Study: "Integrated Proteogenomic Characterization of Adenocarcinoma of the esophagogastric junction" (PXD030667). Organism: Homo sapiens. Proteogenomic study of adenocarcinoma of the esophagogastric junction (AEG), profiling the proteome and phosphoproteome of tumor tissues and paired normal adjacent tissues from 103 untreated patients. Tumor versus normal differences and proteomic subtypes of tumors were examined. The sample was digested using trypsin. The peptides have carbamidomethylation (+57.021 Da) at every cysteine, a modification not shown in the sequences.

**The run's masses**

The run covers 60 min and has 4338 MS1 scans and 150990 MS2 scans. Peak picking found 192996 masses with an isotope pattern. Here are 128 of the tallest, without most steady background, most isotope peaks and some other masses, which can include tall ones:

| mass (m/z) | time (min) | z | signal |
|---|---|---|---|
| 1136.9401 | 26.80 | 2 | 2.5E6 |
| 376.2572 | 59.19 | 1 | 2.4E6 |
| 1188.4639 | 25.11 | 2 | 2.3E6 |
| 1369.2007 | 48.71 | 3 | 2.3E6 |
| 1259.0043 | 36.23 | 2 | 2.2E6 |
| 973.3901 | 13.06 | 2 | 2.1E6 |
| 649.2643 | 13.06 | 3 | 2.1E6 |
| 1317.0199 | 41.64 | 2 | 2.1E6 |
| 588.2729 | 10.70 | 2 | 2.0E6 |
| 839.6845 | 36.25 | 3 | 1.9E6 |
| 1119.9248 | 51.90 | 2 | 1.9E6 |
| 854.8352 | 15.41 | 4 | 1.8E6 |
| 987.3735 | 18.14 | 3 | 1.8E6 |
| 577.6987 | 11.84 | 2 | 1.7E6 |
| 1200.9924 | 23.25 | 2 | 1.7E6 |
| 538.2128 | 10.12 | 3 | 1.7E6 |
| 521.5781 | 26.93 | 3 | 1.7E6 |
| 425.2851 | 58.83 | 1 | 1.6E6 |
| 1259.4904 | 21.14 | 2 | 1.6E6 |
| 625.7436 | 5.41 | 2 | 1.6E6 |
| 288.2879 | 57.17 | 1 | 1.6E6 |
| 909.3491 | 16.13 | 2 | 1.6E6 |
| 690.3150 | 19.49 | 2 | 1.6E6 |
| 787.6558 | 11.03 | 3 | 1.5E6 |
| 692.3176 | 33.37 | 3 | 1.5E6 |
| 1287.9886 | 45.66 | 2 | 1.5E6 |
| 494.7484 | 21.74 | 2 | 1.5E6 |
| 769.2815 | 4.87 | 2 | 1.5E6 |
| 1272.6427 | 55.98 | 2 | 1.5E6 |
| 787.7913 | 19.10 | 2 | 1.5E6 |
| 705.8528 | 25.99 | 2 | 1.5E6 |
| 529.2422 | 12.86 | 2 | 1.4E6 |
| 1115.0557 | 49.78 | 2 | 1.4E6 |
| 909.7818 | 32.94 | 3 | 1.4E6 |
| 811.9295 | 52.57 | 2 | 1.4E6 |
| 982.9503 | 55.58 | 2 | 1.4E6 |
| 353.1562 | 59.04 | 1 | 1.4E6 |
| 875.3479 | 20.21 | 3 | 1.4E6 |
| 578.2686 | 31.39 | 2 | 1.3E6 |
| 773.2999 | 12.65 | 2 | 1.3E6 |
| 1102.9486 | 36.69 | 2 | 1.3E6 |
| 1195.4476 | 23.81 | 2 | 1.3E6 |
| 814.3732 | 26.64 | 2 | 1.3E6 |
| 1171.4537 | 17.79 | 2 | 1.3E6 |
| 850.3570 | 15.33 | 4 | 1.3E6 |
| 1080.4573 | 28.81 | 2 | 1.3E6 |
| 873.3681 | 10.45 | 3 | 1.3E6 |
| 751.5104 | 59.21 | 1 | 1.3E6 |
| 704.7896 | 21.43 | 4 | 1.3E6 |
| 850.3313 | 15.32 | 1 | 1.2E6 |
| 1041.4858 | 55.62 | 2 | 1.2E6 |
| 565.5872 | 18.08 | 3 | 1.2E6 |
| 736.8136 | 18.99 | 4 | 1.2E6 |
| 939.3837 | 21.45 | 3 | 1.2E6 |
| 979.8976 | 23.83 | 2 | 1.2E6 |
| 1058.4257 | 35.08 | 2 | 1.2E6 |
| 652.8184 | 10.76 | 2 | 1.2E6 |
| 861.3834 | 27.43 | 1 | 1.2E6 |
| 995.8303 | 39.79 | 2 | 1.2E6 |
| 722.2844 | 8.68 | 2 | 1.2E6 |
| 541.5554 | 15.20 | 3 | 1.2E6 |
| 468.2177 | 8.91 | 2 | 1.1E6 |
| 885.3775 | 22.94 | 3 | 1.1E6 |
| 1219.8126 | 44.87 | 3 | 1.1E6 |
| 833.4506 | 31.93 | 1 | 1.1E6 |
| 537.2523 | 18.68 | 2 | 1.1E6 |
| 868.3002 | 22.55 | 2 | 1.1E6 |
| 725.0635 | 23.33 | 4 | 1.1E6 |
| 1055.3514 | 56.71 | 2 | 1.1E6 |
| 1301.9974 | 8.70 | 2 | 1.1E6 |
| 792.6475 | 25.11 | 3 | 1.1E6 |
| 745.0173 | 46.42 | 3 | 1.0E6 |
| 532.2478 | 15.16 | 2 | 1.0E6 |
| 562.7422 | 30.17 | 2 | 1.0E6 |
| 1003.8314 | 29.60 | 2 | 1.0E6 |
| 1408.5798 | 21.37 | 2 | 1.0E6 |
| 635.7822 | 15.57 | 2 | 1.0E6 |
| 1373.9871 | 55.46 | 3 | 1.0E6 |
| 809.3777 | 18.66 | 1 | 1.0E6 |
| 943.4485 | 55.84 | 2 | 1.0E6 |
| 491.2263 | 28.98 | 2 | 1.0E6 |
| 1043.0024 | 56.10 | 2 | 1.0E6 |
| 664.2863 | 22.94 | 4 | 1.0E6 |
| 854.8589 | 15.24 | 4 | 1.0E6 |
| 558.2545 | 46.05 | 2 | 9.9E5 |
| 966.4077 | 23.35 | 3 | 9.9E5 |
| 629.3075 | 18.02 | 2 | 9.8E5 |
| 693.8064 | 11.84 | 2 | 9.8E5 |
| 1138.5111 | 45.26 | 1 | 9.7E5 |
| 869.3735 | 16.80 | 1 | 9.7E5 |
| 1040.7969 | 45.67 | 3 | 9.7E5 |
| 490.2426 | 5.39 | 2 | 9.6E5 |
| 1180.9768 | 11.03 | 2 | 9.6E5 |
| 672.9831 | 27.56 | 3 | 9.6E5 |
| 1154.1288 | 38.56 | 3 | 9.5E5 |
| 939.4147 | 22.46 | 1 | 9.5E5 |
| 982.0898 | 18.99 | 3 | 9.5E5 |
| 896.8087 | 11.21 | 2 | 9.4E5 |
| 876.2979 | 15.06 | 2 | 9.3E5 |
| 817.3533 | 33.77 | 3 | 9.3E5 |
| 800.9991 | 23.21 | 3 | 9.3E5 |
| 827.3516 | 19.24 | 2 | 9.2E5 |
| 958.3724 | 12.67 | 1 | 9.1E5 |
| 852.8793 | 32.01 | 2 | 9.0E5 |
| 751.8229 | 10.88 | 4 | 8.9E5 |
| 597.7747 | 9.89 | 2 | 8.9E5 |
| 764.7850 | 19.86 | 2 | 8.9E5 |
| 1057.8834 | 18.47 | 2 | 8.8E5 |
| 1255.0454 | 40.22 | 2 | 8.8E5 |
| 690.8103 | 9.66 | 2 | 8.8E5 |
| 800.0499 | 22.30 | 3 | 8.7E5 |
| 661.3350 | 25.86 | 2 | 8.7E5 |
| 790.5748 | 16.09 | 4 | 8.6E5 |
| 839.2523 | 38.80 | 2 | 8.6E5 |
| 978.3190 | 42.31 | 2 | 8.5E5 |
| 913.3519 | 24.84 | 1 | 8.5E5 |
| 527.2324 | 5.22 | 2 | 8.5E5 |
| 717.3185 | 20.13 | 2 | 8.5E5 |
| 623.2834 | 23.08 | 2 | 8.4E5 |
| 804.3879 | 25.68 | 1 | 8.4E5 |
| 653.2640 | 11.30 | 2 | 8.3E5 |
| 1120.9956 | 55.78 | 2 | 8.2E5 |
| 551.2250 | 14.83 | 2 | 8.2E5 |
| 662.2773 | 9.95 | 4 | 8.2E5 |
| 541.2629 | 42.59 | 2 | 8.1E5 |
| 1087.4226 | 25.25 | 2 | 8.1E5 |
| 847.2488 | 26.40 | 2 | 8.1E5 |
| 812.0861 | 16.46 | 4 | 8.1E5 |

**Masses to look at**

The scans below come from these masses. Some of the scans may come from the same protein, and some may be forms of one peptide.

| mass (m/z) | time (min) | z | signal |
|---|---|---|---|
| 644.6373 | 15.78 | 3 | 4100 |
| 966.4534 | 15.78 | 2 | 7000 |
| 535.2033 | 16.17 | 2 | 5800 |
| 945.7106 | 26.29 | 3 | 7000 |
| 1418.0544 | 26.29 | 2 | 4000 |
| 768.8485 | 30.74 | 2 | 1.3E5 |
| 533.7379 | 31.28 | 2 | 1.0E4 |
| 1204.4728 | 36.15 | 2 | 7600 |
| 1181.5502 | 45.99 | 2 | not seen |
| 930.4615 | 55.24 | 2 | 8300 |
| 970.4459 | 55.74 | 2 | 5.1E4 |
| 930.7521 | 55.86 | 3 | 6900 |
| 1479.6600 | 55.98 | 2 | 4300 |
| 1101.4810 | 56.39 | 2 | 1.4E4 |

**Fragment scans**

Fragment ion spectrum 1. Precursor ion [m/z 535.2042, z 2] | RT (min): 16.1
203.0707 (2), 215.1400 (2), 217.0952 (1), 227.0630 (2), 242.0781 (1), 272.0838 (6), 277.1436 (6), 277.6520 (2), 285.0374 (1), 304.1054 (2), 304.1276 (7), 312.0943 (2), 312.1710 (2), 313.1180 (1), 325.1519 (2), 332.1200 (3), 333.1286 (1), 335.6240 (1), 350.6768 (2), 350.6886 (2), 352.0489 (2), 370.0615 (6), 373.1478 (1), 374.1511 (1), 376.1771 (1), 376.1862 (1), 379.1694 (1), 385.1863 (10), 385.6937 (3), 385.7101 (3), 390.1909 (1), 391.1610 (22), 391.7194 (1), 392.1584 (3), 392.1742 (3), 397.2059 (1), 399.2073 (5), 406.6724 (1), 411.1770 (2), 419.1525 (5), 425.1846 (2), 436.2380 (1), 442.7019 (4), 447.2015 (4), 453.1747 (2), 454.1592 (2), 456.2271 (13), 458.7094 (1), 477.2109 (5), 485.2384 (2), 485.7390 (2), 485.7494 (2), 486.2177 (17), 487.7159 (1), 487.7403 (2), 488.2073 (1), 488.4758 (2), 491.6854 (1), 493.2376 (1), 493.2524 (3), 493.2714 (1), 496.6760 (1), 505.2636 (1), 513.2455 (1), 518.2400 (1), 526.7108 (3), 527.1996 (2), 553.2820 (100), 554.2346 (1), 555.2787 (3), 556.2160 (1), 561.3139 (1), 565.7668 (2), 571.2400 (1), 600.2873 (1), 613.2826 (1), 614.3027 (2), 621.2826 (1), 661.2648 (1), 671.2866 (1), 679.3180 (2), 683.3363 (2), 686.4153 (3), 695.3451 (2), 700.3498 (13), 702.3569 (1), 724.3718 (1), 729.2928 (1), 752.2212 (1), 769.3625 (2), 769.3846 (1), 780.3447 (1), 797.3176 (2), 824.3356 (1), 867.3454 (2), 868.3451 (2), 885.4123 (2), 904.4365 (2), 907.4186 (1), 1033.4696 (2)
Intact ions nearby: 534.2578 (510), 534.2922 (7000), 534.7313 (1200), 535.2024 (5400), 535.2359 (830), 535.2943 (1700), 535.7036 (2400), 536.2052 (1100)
Labelled peaks:
b3-H3PO4 272.0838
y5++ 277.1436
y6++ 350.6768
b3-H2O 352.0489
b3 370.0615
PGSH internal 379.1694
y7-H3PO4++ 385.1863
y3 399.2073
b4-H3PO4 419.1525
y8-H3PO4++ 442.7019
y4 456.2271
prec-H3PO4++ 486.2177
y8++ 491.6854
y5 553.2820
y6 700.3498
y7-H3PO4 769.3625
b8-H3PO4 797.3176
y7 867.3454
Putative peptide: SDS(+79.97)FPGSHR
Conf.: very strong
Source protein: Rho guanine nucleotide exchange factor 5 (ARHGEF5, Q12774)

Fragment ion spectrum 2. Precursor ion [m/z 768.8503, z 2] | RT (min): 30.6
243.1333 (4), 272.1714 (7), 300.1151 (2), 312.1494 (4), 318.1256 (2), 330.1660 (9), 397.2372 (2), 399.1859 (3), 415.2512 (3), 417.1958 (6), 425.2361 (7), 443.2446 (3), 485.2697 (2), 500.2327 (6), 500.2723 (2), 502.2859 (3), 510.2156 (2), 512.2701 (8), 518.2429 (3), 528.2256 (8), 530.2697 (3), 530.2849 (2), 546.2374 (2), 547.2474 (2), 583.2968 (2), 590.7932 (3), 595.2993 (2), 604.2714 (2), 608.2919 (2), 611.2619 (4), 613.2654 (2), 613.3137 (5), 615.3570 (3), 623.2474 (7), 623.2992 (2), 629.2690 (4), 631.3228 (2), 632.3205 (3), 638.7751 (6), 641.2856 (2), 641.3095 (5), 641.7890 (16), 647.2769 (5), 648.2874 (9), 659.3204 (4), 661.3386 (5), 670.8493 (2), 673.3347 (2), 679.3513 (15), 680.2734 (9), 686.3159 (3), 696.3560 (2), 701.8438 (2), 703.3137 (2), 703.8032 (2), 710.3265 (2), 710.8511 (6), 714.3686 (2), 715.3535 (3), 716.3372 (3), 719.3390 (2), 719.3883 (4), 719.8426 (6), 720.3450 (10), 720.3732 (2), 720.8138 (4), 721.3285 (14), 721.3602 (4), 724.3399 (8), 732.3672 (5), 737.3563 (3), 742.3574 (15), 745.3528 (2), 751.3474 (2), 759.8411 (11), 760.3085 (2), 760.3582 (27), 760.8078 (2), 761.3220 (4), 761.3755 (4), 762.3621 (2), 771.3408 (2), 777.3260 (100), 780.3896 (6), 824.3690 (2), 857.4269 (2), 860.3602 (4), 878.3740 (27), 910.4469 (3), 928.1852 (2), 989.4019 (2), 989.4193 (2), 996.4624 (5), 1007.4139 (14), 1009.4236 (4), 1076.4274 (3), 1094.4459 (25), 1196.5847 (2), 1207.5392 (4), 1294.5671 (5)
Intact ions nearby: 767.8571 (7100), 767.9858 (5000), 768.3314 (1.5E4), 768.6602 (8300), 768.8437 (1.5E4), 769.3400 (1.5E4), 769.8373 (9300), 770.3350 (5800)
Labelled peaks:
b2 243.1333
y2 272.1714
b3-H2O 312.1494
b3 330.1660
a4 415.2512
ESLS internal 417.1958
b4-H2O 425.2361
b4 443.2446
a5 502.2859
b5-H2O 512.2701
b5 530.2849
y11++ 604.2714
y5 623.2474
y12-H2O++ 638.7751
b6-H2O 641.3095
b6 659.3204
y7-H3PO4 679.3513
y6 680.2734
y13-H2O++ 703.3137
y13-NH3++ 703.8032
b7-H2O 742.3574
prec-H2O++ 759.8411
y7-NH3 760.3085
b7 760.3582
y7 777.3260
y8-H3PO4 780.3896
b8 857.4269
y8-H2O 860.3602
y8 878.3740
y9-H2O 989.4019
y10-H3PO4 996.4624
y9 1007.4139
y10-H2O 1076.4274
y10 1094.4459
y12-H3PO4 1196.5847
y11 1207.5392
y12 1294.5671
Putative peptide: LESLSETPGPSS(+79.97)PR
Conf.: strong
Next best: LESLSETPGPS(+79.97)SPR, very weak
Too few site-determining ions to place the modification firmly.
Source protein: Rho guanine nucleotide exchange factor 5 (ARHGEF5, Q12774)

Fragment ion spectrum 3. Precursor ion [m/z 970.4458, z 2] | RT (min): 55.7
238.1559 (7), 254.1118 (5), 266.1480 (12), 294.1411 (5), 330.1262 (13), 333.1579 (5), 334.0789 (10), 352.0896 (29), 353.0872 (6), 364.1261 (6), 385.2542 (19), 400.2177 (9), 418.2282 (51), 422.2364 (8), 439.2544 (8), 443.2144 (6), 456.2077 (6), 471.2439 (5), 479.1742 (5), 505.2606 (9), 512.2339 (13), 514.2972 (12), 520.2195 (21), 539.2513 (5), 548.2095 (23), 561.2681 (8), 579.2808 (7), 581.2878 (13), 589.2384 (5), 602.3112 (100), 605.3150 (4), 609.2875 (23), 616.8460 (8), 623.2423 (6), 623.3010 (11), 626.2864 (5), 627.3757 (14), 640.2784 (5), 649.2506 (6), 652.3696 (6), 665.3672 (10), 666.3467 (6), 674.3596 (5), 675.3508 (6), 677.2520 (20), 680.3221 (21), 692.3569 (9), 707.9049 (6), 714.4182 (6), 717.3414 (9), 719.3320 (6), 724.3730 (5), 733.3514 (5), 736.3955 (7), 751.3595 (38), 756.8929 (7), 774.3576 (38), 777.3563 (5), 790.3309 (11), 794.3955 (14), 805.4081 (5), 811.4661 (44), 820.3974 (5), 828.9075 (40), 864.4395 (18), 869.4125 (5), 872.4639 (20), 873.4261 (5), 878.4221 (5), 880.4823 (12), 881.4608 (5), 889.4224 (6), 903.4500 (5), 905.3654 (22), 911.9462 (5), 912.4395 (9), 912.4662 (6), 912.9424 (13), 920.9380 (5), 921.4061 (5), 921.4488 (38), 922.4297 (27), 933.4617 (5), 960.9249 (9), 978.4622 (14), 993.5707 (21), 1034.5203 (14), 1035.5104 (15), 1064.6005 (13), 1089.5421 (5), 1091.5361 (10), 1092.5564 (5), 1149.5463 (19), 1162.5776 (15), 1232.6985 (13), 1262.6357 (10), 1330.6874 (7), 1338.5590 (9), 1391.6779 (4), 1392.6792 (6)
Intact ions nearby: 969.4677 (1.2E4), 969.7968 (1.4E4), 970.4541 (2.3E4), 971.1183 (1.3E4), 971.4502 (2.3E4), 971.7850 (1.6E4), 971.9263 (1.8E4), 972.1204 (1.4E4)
Labelled peaks:
b3 330.1262
S(+79.97)PS-H2O internal 334.0789
S(+79.97)PS internal 352.0896
y3 385.2542
b4 443.2144
b5-H3PO4 512.2339
y4 514.2972
b6-H3PO4 609.2875
y12-H3PO4++ 616.8460
y5 627.3757
b7-H3PO4 680.3221
y6 714.4182
b8-H3PO4 751.3595
y14-H3PO4++ 756.8929
y7 811.4661
b9-H3PO4 864.4395
y8-H3PO4 880.4823
prec-H3PO4++ 921.4488
y8 978.4622
y9-H3PO4 993.5707
y10-H3PO4 1064.6005
y9 1091.5361
y10 1162.5776
y12-H3PO4 1232.6985
y12 1330.6874
Putative peptide: AEELS(+79.97)PAALS(+79.97)PSLEPIR
Conf.: very strong
Source protein: Rho guanine nucleotide exchange factor 5 (ARHGEF5, Q12774)

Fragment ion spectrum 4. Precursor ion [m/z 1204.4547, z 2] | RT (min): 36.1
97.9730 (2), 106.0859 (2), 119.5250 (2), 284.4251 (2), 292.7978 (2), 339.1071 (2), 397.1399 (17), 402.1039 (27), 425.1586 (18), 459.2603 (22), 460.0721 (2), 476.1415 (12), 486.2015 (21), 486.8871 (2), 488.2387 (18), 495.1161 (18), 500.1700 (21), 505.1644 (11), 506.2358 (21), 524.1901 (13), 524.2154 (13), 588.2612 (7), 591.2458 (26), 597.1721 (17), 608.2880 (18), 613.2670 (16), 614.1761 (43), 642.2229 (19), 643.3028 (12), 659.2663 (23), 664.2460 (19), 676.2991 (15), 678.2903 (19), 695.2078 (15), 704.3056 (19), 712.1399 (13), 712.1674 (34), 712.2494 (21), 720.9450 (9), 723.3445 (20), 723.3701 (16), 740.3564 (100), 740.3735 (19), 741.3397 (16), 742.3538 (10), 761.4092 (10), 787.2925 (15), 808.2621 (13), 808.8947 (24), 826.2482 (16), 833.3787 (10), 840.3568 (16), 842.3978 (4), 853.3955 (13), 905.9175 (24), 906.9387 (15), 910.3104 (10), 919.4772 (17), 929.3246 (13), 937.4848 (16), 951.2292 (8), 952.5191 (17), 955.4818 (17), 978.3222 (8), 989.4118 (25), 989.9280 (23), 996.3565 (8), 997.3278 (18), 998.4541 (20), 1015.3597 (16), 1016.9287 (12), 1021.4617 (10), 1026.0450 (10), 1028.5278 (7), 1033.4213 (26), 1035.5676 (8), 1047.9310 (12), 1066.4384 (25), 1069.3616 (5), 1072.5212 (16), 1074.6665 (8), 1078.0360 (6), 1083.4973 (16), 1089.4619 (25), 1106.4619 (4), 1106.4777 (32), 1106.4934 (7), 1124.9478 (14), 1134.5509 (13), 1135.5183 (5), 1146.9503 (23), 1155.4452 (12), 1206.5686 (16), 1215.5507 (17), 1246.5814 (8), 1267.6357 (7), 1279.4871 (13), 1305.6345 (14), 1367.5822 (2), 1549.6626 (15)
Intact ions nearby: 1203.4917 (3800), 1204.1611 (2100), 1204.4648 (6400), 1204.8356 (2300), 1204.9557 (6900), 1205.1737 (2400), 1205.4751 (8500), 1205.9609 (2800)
Labelled peaks:
b4-H3PO4 402.1039
y4-H2O 488.2387
DS(+79.97)PD internal 495.1161
y4 506.2358
b6-H3PO4 614.1761
y5 643.3028
b6 712.1674
y6-NH3 723.3445
y6 740.3564
y14-NH3++ 840.3568
y16-H3PO4++ 905.9175
y17-H3PO4++ 989.4118
y9-H3PO4 1035.5676
prec-H3PO4++ 1155.4452
Putative peptide: GCDS(+79.97)PDPDTSYVLT(+79.97)PHTEEK
Conf.: weak
Next best: GCDS(+79.97)PDPDTSY(+79.97)VLTPHTEEK, very weak; GCDS(+79.97)PDPDTS(+79.97)YVLTPHTEEK, very weak; GCDS(+79.97)PDPDT(+79.97)SYVLTPHTEEK, very weak
Too few site-determining ions to place the modification firmly.
Source protein: Myocyte-specific enhancer factor 2A (MEF2A, Q02078)

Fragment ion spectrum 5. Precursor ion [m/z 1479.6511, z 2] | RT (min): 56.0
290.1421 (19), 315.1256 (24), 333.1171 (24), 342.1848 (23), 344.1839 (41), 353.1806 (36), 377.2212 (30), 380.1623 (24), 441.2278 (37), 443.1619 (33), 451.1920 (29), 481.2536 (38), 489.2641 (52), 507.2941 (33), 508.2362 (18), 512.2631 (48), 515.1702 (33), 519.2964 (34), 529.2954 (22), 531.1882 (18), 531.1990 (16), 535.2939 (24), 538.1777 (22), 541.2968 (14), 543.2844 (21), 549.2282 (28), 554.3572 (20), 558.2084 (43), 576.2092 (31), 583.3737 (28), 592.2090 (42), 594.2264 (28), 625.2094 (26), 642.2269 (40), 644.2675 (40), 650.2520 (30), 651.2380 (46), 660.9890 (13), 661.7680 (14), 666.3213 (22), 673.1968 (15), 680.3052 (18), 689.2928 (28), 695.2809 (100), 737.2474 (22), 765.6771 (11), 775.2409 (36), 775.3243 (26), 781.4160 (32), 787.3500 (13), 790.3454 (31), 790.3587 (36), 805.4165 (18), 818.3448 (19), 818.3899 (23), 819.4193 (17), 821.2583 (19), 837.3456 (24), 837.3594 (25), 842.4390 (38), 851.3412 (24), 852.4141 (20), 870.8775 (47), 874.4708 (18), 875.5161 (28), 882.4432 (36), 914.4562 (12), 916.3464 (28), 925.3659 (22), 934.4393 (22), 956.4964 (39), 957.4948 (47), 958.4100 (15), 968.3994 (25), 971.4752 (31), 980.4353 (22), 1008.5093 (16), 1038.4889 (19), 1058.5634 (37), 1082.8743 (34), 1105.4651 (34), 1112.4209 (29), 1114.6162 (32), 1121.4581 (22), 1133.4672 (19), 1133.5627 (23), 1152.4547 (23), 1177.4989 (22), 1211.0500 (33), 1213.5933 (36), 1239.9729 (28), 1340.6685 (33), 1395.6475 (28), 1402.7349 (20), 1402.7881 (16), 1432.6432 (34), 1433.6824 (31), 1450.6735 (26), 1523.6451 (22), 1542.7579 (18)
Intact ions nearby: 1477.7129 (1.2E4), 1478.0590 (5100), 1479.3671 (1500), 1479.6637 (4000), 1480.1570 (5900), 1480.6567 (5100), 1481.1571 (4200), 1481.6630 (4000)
Labelled peaks:
b3 333.1171
y5 489.2641
b5-NH3 531.1882
b6 695.2809
b7-H2O 790.3587
y8-NH3 842.4390
y9 956.4964
y9 isotope 957.4948
b8 968.3994
b10 1152.4547
y12 1340.6685
y14 1542.7579
Putative peptide: SNMTNFLCPSS(+79.97)PTTPWTPELQGPTSK
Conf.: very weak
Next best: SNMTNFLCPSSPTT(+79.97)PWTPELQGPTSK, very weak; SNMTNFLCPS(+79.97)SPTTPWTPELQGPTSK, very weak; S(+79.97)NMTNFLCPSSPTTPWTPELQGPTSK, very weak
Too few site-determining ions to place the modification firmly.
Source protein: Rho guanine nucleotide exchange factor 5 (ARHGEF5, Q12774), if the peptide is right

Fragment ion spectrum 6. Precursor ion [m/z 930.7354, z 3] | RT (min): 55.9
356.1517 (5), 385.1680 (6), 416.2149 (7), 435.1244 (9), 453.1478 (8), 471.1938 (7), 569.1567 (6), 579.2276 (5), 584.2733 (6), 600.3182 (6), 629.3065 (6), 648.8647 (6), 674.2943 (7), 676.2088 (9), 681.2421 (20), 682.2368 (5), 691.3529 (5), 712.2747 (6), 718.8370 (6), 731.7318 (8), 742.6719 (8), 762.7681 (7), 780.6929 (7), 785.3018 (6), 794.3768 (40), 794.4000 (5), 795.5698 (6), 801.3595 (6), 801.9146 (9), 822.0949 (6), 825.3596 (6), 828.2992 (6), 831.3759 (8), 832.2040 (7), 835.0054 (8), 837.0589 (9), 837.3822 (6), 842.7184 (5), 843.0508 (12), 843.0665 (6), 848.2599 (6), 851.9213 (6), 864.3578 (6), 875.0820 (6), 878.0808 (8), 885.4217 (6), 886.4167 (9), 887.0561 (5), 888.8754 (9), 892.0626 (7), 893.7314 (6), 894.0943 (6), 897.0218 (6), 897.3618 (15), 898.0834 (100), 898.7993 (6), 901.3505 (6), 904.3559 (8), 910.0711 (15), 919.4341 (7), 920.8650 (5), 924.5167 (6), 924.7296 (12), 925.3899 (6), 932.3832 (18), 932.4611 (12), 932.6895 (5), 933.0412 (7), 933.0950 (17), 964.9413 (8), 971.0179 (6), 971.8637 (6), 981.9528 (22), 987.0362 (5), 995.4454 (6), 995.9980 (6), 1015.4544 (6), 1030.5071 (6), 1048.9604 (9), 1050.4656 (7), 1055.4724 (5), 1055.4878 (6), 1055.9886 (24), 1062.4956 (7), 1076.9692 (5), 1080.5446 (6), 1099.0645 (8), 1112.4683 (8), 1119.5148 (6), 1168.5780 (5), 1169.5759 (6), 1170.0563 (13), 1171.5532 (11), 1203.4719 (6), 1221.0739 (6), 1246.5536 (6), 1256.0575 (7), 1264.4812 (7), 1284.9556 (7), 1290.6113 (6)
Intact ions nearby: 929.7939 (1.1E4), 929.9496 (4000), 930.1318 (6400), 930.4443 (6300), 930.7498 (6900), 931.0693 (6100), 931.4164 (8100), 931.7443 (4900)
Labelled peaks:
b4-H2O 435.1244
b6 681.2421
y14++ 794.3768
y22+++ 842.7184
y22+++ isotope 843.0508
prec-H3PO4+++ 898.0834
prec-H2O+++ 924.7296
y17++ 981.9528
b18++ 1048.9604
y18++ 1055.4878
b10 1203.4719
Putative peptide: S(+79.97)PSTDIFDM(+15.99)IPFSPISHQSSM(+15.99)PTR
Conf.: weak
Source protein: PTB domain-containing engulfment adapter protein 1 (GULP1, Q9UBP9), if the peptide is right

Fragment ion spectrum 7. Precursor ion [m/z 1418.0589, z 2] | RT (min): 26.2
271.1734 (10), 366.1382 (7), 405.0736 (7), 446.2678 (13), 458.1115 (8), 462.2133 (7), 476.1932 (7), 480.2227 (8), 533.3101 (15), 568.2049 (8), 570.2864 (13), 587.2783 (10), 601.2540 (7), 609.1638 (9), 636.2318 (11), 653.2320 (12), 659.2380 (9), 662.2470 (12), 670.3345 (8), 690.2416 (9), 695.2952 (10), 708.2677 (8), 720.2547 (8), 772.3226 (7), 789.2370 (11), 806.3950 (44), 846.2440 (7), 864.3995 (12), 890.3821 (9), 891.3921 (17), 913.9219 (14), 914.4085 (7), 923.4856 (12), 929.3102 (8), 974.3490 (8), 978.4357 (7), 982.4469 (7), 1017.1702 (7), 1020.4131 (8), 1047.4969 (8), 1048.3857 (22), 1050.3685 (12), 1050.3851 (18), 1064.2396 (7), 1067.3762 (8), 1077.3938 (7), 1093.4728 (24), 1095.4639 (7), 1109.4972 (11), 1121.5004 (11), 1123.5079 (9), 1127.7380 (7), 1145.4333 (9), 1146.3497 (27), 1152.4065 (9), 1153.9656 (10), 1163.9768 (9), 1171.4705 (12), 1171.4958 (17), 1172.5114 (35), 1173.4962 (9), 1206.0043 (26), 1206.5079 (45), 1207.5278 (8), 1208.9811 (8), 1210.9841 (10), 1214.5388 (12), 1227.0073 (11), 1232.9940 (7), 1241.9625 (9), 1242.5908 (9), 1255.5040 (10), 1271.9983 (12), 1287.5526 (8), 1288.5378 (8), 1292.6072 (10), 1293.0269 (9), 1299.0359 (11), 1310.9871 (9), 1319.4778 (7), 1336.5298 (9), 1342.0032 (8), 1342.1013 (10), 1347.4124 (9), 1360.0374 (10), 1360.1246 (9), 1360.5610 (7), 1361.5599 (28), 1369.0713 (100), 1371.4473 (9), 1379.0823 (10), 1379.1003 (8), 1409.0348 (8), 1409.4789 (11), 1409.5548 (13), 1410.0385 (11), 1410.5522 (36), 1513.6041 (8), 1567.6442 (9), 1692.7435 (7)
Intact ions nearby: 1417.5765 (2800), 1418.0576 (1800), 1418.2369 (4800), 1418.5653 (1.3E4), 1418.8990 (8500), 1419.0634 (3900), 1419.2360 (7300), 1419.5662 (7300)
Labelled peaks:
y2-NH3 271.1734
y4 446.2678
y5 533.3101
b5-H3PO4 653.2320
y8 806.3950
y17++ 913.9219
y18++ 978.4357
b8-H3PO4 1048.3857
b9-H3PO4 1145.4333
b8 1146.3497
y21++ 1171.4958
y22-H3PO4++ 1206.0043
y22-H3PO4++ isotope 1206.5079
y23-H3PO4++ 1287.5526
y23++ 1336.5298
prec-H3PO4++ 1369.0713
prec-H2O++ 1409.0348
prec-NH3++ 1409.5548
Putative peptide: YYS(+79.97)PCEEHPAETNQNEGSESGTIR
Conf.: strong
Source protein: Rho guanine nucleotide exchange factor 5 (ARHGEF5, Q12774)

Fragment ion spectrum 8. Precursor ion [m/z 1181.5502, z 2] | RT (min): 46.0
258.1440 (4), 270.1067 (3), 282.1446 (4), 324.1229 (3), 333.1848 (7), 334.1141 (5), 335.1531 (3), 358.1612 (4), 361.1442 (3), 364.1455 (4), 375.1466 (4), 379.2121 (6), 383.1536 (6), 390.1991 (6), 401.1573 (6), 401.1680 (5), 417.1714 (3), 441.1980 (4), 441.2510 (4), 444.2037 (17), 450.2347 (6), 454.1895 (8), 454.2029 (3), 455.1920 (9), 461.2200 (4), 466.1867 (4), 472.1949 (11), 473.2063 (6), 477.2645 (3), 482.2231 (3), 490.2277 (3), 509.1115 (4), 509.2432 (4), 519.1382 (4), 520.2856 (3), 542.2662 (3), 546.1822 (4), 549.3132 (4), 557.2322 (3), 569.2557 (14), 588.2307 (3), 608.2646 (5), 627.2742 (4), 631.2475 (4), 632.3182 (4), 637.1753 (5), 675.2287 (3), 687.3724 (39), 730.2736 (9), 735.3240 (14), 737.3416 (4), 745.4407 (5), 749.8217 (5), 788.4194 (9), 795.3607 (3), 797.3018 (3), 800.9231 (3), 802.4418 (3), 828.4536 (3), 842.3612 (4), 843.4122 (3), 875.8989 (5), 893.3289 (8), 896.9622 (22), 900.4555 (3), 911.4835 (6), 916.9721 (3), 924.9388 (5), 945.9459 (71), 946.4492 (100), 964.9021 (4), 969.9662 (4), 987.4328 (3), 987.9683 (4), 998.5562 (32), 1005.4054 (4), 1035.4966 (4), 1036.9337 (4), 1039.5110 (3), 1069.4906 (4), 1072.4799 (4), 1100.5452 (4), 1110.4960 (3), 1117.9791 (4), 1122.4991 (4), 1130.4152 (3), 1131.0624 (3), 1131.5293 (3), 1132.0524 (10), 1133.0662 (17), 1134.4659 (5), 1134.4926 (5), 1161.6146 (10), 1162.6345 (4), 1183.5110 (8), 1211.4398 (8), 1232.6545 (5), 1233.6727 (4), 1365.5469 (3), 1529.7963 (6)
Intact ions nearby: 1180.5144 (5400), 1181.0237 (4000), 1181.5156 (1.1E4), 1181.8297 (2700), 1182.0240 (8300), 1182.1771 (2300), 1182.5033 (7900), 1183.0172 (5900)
Labelled peaks:
ASV internal 258.1440
y3 333.1848
EAY internal 364.1455
b4-H2O 383.1536
b4 401.1680
a5 444.2037
b5-H2O 454.1895
b5 472.1949
b6 569.2557
y7 687.3724
b8-H3PO4 735.3240
y8 788.4194
y18-H3PO4++ 896.9622
y18++ 945.9459
y18++ isotope 946.4492
y10 998.5562
y22-NH3++ 1122.4991
y11 1161.6146
y12 1232.6545
y15 1529.7963
Putative peptide: TPDSAPPS(+79.97)PAEAYPITPASVSAR
Conf.: strong
Source protein: Rho guanine nucleotide exchange factor 5 (ARHGEF5, Q12774)

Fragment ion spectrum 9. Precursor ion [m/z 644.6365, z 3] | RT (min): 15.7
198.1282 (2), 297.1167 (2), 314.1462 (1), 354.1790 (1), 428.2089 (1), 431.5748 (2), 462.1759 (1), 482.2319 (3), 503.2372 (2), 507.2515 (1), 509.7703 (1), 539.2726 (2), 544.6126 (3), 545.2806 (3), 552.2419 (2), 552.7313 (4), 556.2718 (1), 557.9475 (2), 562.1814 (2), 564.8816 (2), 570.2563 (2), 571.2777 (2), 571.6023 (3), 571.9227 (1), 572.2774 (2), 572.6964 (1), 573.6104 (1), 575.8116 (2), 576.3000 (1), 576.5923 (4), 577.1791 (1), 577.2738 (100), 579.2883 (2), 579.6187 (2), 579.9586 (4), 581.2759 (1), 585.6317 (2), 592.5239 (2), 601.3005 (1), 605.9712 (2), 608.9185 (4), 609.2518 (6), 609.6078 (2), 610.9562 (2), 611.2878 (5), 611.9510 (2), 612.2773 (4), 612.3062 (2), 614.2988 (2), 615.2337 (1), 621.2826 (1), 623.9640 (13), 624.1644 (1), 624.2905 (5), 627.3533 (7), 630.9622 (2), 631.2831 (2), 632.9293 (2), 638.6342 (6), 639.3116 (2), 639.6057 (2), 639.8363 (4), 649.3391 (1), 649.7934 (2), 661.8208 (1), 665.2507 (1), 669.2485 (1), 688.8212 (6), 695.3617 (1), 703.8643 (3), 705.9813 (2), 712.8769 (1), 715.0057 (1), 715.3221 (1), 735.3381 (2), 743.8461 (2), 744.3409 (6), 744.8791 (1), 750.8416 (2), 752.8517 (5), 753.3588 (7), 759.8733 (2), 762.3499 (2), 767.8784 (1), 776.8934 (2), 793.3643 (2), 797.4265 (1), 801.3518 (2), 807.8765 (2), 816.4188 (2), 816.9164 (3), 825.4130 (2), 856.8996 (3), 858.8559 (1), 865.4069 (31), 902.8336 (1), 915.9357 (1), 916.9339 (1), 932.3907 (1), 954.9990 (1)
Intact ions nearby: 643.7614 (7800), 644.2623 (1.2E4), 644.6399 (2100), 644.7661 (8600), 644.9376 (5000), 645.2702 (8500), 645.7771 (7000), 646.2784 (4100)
Labelled peaks:
QQG internal 314.1462
b4 428.2089
PQQGA internal 482.2319
b5 556.2718
y11-H2O++ 572.2774
y12-H3PO4++ 575.8116
y17+++ 577.2738
y11++ 581.2759
y18+++ 610.9562
y6 627.3533
prec-H2O+++ 638.6342
y14-H3PO4++ 639.8363
y14++ 688.8212
y15-H3PO4++ 703.8643
y15-H2O++ 743.8461
y15-NH3++ 744.3409
y15++ 752.8517
y15++ isotope 753.3588
y16-H2O++ 807.8765
y17-H3PO4++ 816.4188
y17-NH3++ 856.8996
y17++ 865.4069
y18++ 915.9357
Putative peptide: TTPQQGASGPGRS(+79.97)PVGQAR
Conf.: strong
Source protein: Rho guanine nucleotide exchange factor 5 (ARHGEF5, Q12774)

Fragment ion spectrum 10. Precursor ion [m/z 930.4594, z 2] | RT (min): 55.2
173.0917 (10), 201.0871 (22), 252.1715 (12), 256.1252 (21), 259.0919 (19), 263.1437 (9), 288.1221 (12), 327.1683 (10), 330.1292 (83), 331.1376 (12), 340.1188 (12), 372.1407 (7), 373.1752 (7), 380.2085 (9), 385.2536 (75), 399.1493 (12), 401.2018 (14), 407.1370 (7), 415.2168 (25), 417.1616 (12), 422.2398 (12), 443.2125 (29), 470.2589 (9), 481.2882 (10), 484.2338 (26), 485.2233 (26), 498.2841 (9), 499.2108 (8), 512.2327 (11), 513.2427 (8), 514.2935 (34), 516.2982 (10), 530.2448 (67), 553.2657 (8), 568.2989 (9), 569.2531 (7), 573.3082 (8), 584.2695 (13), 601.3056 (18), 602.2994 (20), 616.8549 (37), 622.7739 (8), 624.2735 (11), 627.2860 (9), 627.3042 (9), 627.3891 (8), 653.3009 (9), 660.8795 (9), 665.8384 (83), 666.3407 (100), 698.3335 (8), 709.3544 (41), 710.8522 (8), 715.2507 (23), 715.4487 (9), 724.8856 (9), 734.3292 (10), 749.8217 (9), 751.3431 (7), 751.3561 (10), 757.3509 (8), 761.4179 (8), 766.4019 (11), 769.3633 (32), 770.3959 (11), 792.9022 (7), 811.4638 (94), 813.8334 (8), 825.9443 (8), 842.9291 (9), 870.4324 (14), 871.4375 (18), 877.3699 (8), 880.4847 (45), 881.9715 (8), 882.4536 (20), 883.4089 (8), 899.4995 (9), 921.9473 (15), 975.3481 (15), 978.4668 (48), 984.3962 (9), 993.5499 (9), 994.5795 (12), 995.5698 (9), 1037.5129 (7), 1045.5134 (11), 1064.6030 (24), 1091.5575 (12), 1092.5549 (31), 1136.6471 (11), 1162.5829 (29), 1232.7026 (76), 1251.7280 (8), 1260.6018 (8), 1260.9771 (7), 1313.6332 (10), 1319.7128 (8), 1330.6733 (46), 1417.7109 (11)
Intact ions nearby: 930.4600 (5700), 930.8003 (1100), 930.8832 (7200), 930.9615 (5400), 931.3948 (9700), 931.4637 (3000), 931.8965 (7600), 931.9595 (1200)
Relative to scan 3, this peptide measures about 79.97 Da lighter. Shared peaks include that scan's y3, y4, y5, y7, y8, y9, y10 and y12.
Labelled peaks:
a2 173.0917
b2 201.0871
EE internal 259.0919
SPAA internal 327.1683
b3 330.1292
y3 385.2536
a4 415.2168
b4 443.2125
b5-H2O 512.2327
y4 514.2935
b5 530.2448
y12-H3PO4++ 616.8549
b6 627.3042
y5 627.3891
y12++ 665.8384
y12++ isotope 666.3407
b7 698.3335
y13++ 709.3544
b8-H2O 751.3561
b8 769.3633
y7 811.4638
y8-H3PO4 880.4847
b9 882.4536
prec-NH3++ 921.9473
y8 978.4668
y10-H3PO4 1064.6030
y9 1091.5575
y10 1162.5829
y12-H3PO4 1232.7026
y12-NH3 1313.6332
y13-H3PO4 1319.7128
y12 1330.6733
y13 1417.7109
Putative peptide: AEELSPAALS(+79.97)PSLEPIR
Conf.: very strong
Source protein: Rho guanine nucleotide exchange factor 5 (ARHGEF5, Q12774)

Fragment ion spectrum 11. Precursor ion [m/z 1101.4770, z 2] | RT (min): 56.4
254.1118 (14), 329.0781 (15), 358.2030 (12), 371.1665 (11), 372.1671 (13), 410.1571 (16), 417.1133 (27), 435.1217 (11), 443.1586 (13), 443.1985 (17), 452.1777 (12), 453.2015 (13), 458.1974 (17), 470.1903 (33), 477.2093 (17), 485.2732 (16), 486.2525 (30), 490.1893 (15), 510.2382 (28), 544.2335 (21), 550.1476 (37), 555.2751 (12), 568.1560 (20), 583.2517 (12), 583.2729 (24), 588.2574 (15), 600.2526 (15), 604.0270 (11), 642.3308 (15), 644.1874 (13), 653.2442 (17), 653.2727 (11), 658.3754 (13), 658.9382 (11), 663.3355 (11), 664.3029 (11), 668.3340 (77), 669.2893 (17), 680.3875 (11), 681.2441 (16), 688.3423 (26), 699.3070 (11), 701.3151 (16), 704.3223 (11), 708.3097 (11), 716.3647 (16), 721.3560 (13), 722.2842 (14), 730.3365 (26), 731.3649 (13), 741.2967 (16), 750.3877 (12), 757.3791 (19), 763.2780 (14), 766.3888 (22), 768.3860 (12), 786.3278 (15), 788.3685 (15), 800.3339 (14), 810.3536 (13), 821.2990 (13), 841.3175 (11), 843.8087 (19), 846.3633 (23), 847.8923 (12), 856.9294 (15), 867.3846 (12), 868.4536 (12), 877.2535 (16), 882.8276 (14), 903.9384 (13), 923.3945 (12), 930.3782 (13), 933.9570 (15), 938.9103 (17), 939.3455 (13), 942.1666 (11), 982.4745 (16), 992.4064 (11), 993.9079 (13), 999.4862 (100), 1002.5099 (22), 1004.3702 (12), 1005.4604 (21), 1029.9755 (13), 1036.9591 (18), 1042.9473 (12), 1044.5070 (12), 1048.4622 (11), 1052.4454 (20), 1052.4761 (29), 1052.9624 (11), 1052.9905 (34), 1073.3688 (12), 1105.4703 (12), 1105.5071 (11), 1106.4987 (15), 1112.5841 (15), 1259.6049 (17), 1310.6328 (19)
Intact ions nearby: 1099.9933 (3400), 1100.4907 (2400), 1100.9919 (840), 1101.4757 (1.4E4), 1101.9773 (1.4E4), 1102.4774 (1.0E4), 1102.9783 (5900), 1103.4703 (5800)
Labelled peaks:
b3-H3PO4 254.1118
y3 371.1665
b4-H2O 435.1217
y4 458.1974
b5-H3PO4 470.1903
b5-H2O 550.1476
b6-H3PO4 583.2729
y6 668.3340
b6 681.2441
b7-H3PO4 730.3365
b9-H3PO4 992.4064
y9 999.4862
prec-H3PO4++ 1052.4761
y11 1259.6049
y12-CH4SO 1310.6328
Putative peptide: S(+79.97)PSTDIFDM(+15.99)IPFSPISHQS
Conf.: strong
Next best: SPS(+79.97)TDIFDM(+15.99)IPFSPISHQS, very weak
Too few site-determining ions to place the modification firmly.
Source protein: PTB domain-containing engulfment adapter protein 1 (GULP1, Q9UBP9)

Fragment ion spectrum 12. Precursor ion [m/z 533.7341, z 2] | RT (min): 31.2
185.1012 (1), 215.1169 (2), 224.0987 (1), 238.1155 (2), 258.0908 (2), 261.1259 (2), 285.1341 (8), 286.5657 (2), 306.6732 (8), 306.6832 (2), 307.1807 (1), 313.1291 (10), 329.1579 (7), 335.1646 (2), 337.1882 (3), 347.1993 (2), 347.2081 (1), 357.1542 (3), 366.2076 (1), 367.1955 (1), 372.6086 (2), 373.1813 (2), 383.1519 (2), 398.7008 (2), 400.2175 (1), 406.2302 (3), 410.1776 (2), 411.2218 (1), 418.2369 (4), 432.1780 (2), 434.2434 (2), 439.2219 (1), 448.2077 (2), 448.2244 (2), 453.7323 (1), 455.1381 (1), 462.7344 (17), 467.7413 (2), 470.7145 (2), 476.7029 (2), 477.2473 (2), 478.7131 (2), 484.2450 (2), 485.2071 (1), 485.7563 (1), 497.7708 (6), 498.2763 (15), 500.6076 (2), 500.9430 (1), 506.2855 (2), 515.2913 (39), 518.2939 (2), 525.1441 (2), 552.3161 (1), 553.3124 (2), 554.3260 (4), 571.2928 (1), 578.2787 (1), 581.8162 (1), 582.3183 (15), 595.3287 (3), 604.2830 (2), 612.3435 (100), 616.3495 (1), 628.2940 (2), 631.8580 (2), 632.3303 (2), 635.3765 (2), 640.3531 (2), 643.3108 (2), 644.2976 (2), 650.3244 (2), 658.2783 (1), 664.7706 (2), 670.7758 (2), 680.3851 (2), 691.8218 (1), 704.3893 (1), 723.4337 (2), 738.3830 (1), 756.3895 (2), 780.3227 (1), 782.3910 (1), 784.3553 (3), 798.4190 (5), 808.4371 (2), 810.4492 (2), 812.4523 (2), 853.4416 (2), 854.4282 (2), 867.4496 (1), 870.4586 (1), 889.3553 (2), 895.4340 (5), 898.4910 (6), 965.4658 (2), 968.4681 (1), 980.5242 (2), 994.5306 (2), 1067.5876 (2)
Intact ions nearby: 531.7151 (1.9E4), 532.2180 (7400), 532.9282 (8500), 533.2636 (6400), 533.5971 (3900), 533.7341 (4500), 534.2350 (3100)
Labelled peaks:
y6++ 306.6732
y3 347.2081
b3-H3PO4 357.1542
PPAT internal 367.1955
y4 418.2369
b3 455.1381
y5-NH3 498.2763
y5 515.2913
y6-NH3 595.3287
y6 612.3435
y7 798.4190
y8-H3PO4 867.4496
Putative peptide: TS(+79.97)WPPATAR
Conf.: moderate
Next best: T(+79.97)SWPPATAR, very weak
Too few site-determining ions to place the modification firmly.
Source protein: Rho guanine nucleotide exchange factor 5 (ARHGEF5, Q12774)

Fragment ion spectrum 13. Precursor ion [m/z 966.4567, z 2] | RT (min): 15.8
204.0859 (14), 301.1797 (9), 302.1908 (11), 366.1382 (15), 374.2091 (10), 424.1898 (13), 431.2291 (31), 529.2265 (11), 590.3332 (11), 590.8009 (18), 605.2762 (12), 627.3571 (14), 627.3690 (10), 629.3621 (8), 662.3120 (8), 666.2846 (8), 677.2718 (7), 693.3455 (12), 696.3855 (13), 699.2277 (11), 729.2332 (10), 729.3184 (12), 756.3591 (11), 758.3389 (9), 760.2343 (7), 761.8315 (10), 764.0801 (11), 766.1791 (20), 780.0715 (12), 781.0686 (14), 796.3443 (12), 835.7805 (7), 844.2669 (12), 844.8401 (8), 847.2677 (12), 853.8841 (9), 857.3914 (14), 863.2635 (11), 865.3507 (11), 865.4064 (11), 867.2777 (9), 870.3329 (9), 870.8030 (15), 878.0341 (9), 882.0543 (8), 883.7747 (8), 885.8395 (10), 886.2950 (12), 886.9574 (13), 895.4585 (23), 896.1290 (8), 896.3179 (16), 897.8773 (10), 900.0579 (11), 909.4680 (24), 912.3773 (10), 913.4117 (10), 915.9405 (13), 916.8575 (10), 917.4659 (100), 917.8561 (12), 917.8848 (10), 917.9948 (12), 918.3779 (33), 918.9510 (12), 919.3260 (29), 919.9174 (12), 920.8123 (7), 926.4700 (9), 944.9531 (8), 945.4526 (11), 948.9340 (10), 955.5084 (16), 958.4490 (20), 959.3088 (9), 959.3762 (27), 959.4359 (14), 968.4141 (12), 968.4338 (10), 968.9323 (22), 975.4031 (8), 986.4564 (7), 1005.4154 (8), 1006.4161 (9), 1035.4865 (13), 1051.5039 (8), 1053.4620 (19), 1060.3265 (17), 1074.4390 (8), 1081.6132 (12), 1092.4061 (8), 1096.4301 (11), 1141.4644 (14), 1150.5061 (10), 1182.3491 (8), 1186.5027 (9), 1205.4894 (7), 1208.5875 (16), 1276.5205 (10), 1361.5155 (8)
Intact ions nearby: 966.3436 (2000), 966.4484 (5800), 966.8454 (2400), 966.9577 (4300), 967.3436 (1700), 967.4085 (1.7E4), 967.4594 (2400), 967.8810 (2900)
The same neutral mass as scan 9, in a different charge state and at about the same time. The peaks in common include scan 9's y6, y17++ and y18++.
Labelled peaks:
y3 374.2091
y4 431.2291
y6 627.3571
y7-H3PO4 696.3855
y17++ 865.4064
y18++ 915.9405
prec-H3PO4++ 917.4659
Putative peptide: TTPQQGASGPGRS(+79.97)PVGQAR
Conf.: strong
Source protein: Rho guanine nucleotide exchange factor 5 (ARHGEF5, Q12774)

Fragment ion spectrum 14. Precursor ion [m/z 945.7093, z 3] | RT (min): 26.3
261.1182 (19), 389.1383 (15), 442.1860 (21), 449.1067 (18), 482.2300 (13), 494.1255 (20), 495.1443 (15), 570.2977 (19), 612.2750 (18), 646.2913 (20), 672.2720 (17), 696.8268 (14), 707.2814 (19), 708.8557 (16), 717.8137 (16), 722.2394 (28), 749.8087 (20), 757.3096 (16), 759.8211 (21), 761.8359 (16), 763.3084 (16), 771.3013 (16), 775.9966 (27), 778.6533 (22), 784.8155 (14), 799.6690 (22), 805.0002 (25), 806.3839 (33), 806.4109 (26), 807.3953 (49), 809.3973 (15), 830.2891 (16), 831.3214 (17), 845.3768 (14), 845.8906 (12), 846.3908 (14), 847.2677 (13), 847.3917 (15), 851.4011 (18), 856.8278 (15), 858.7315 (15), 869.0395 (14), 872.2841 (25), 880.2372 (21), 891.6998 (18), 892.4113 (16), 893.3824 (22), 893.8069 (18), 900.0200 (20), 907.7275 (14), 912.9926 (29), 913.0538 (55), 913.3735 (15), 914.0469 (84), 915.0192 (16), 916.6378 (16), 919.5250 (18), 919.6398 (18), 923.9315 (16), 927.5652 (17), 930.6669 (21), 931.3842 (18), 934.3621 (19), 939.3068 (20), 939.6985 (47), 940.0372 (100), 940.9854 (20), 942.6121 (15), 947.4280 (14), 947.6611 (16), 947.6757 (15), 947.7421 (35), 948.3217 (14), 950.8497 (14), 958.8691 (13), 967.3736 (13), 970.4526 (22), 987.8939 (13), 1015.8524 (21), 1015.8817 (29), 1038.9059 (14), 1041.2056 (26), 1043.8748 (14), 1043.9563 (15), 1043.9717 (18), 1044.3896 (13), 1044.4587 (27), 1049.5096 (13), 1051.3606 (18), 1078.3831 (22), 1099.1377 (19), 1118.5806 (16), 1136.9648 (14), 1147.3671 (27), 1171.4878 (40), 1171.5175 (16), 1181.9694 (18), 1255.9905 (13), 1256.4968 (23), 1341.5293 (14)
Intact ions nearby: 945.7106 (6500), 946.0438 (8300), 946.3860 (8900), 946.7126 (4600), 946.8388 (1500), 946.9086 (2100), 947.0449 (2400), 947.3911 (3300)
Labelled peaks:
b3 494.1255
y12++ 646.2913
y13++ 696.8268
b11++ 722.2394
y8 806.4109
y16++ 845.3768
b6 880.2372
b14++ 893.8069
prec-H3PO4+++ 913.0538
prec-H2O+++ 939.6985
prec-NH3+++ 940.0372
b15++ 950.8497
b17++ 1043.8748
b18-H2O++ 1078.3831
y21++ 1171.4878
Putative peptide: YY(+79.97)SPCEEHPAETNQNEGSESGTIR
Conf.: weak
Next best: YYS(+79.97)PCEEHPAETNQNEGSESGTIR, very weak; Y(+79.97)YSPCEEHPAETNQNEGSESGTIR, very weak
Too few site-determining ions to place the modification firmly.
Source protein: Rho guanine nucleotide exchange factor 5 (ARHGEF5, Q12774)

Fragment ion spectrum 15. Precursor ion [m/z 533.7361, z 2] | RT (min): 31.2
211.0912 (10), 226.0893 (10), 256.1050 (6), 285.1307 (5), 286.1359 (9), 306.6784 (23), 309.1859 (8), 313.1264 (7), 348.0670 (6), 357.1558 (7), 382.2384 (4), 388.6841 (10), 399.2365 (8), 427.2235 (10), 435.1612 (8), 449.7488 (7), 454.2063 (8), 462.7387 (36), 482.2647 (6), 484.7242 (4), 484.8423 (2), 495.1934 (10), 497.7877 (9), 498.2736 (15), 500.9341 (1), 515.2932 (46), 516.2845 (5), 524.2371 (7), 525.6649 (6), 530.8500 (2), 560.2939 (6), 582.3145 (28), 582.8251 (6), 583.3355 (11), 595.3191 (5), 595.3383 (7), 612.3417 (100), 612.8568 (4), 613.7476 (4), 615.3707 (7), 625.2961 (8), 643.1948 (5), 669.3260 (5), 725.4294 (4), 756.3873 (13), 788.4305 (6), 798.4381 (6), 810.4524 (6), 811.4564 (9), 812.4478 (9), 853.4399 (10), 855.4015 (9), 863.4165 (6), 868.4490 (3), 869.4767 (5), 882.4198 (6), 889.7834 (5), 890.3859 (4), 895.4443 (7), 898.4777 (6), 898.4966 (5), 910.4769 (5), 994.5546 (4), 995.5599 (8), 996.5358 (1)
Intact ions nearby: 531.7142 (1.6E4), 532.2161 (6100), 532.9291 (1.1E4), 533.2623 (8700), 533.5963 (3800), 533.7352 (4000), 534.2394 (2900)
Labelled peaks:
y6++ 306.6784
b3-H3PO4 357.1558
b4-H3PO4 454.2063
y5-NH3 498.2736
y5 515.2932
y6-NH3 595.3191
y6 612.3417
y7 798.4381
Putative peptide: TS(+79.97)WPPATAR
Conf.: weak
Next best: T(+79.97)SWPPATAR, weak
Too few site-determining ions to place the modification firmly.
Source protein: Rho guanine nucleotide exchange factor 5 (ARHGEF5, Q12774)

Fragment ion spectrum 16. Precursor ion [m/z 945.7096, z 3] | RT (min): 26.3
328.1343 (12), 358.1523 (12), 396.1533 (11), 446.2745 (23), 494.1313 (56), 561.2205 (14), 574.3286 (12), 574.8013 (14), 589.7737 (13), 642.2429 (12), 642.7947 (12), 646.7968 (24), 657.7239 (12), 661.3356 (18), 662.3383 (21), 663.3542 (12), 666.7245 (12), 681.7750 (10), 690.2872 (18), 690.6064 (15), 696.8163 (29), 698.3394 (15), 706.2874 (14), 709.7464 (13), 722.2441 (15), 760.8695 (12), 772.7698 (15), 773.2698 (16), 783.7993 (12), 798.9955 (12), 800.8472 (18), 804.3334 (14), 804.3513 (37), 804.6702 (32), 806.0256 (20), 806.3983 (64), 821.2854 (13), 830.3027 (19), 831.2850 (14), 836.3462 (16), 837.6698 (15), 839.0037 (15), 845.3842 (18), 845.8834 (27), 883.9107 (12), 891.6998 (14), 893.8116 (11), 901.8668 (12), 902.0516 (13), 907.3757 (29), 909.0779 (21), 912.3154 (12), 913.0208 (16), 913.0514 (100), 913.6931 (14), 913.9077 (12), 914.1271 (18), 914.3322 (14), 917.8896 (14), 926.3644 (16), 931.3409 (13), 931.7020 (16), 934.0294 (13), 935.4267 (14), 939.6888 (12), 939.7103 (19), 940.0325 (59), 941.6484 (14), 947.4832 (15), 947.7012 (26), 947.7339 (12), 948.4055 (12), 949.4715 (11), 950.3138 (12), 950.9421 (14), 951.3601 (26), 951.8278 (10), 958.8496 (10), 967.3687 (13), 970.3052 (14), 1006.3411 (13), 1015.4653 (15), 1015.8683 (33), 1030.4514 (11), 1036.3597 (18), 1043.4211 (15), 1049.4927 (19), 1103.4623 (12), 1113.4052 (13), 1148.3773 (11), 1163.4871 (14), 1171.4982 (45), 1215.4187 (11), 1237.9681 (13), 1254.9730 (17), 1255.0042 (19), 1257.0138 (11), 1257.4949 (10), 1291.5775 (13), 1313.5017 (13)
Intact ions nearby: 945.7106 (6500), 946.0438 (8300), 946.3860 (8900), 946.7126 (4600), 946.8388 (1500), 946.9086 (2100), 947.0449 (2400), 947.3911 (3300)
The same neutral mass as scan 7, in a different charge state and at about the same time. Shared peaks include that scan's y4, y8, y17++ and y21++.
Labelled peaks:
b3-H3PO4 396.1533
y4 446.2745
b3 494.1313
b10++ 657.7239
y6 662.3383
y13++ 696.8163
b11++ 722.2441
b12++ 772.7698
b12++ isotope 773.2698
y8 806.3983
b13-NH3++ 821.2854
y16++ 845.3842
y16++ isotope 845.8834
b14++ 893.8116
b15-H3PO4++ 901.8668
prec-H3PO4+++ 913.0514
y17++ 913.9077
y9 935.4267
prec-H2O+++ 939.7103
prec-NH3+++ 940.0325
b16-H2O++ 1006.3411
y10 1049.4927
y21++ 1171.4982
b21-NH3++ 1215.4187
y22++ 1255.0042
y12 1291.5775
Putative peptide: YYS(+79.97)PCEEHPAETNQNEGSESGTIR
Conf.: strong
Next best: YY(+79.97)SPCEEHPAETNQNEGSESGTIR, very weak
Too few site-determining ions to place the modification firmly.
Source protein: Rho guanine nucleotide exchange factor 5 (ARHGEF5, Q12774)

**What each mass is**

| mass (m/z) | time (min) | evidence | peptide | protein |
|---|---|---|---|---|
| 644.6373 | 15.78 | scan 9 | TTPQQGASGPGRS(+79.97)PVGQAR | ARHGEF5 |
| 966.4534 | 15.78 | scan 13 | TTPQQGASGPGRS(+79.97)PVGQAR | ARHGEF5 |
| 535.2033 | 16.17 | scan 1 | SDS(+79.97)FPGSHR | ARHGEF5 |
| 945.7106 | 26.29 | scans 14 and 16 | YYS(+79.97)PCEEHPAETNQNEGSESGTIR (site uncertain) | ARHGEF5 |
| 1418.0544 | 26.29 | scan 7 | YYS(+79.97)PCEEHPAETNQNEGSESGTIR | ARHGEF5 |
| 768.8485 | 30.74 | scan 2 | LESLSETPGPSS(+79.97)PR (site uncertain) | ARHGEF5 |
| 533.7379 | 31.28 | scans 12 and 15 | TS(+79.97)WPPATAR (site uncertain) | ARHGEF5 |
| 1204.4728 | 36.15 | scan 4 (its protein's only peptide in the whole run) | GCDS(+79.97)PDPDTSYVLT(+79.97)PHTEEK (site uncertain) | MEF2A (rests on one peptide) |
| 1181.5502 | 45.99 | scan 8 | TPDSAPPS(+79.97)PAEAYPITPASVSAR | ARHGEF5 |
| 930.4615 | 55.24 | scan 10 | AEELSPAALS(+79.97)PSLEPIR | ARHGEF5 |
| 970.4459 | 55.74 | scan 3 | AEELS(+79.97)PAALS(+79.97)PSLEPIR | ARHGEF5 |
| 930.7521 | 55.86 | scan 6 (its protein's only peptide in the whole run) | S(+79.97)PSTDIFDM(+15.99)IPFSPISHQSSM(+15.99)PTR (uncertain) | GULP1, if the peptide is right (rests on one peptide) |
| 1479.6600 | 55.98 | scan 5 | SNMTNFLCPSS(+79.97)PTTPWTPELQGPTSK (only a guess) | ARHGEF5, if the peptide is right |
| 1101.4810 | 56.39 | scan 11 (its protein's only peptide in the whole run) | S(+79.97)PSTDIFDM(+15.99)IPFSPISHQS (site uncertain) | GULP1 (rests on one peptide) |

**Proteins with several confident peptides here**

- Scans 1, 2, 3, 7, 8, 9, 10, 12, 13, 14, 15 and 16: 7 peptides of Rho guanine nucleotide exchange factor 5 (ARHGEF5, Q12774). These scans cover residues 182-205, 441-457, 514-536, 604-612, 896-904, 971-989 and 1115-1128 of its 1597 residues. Scan 5 may belong here too.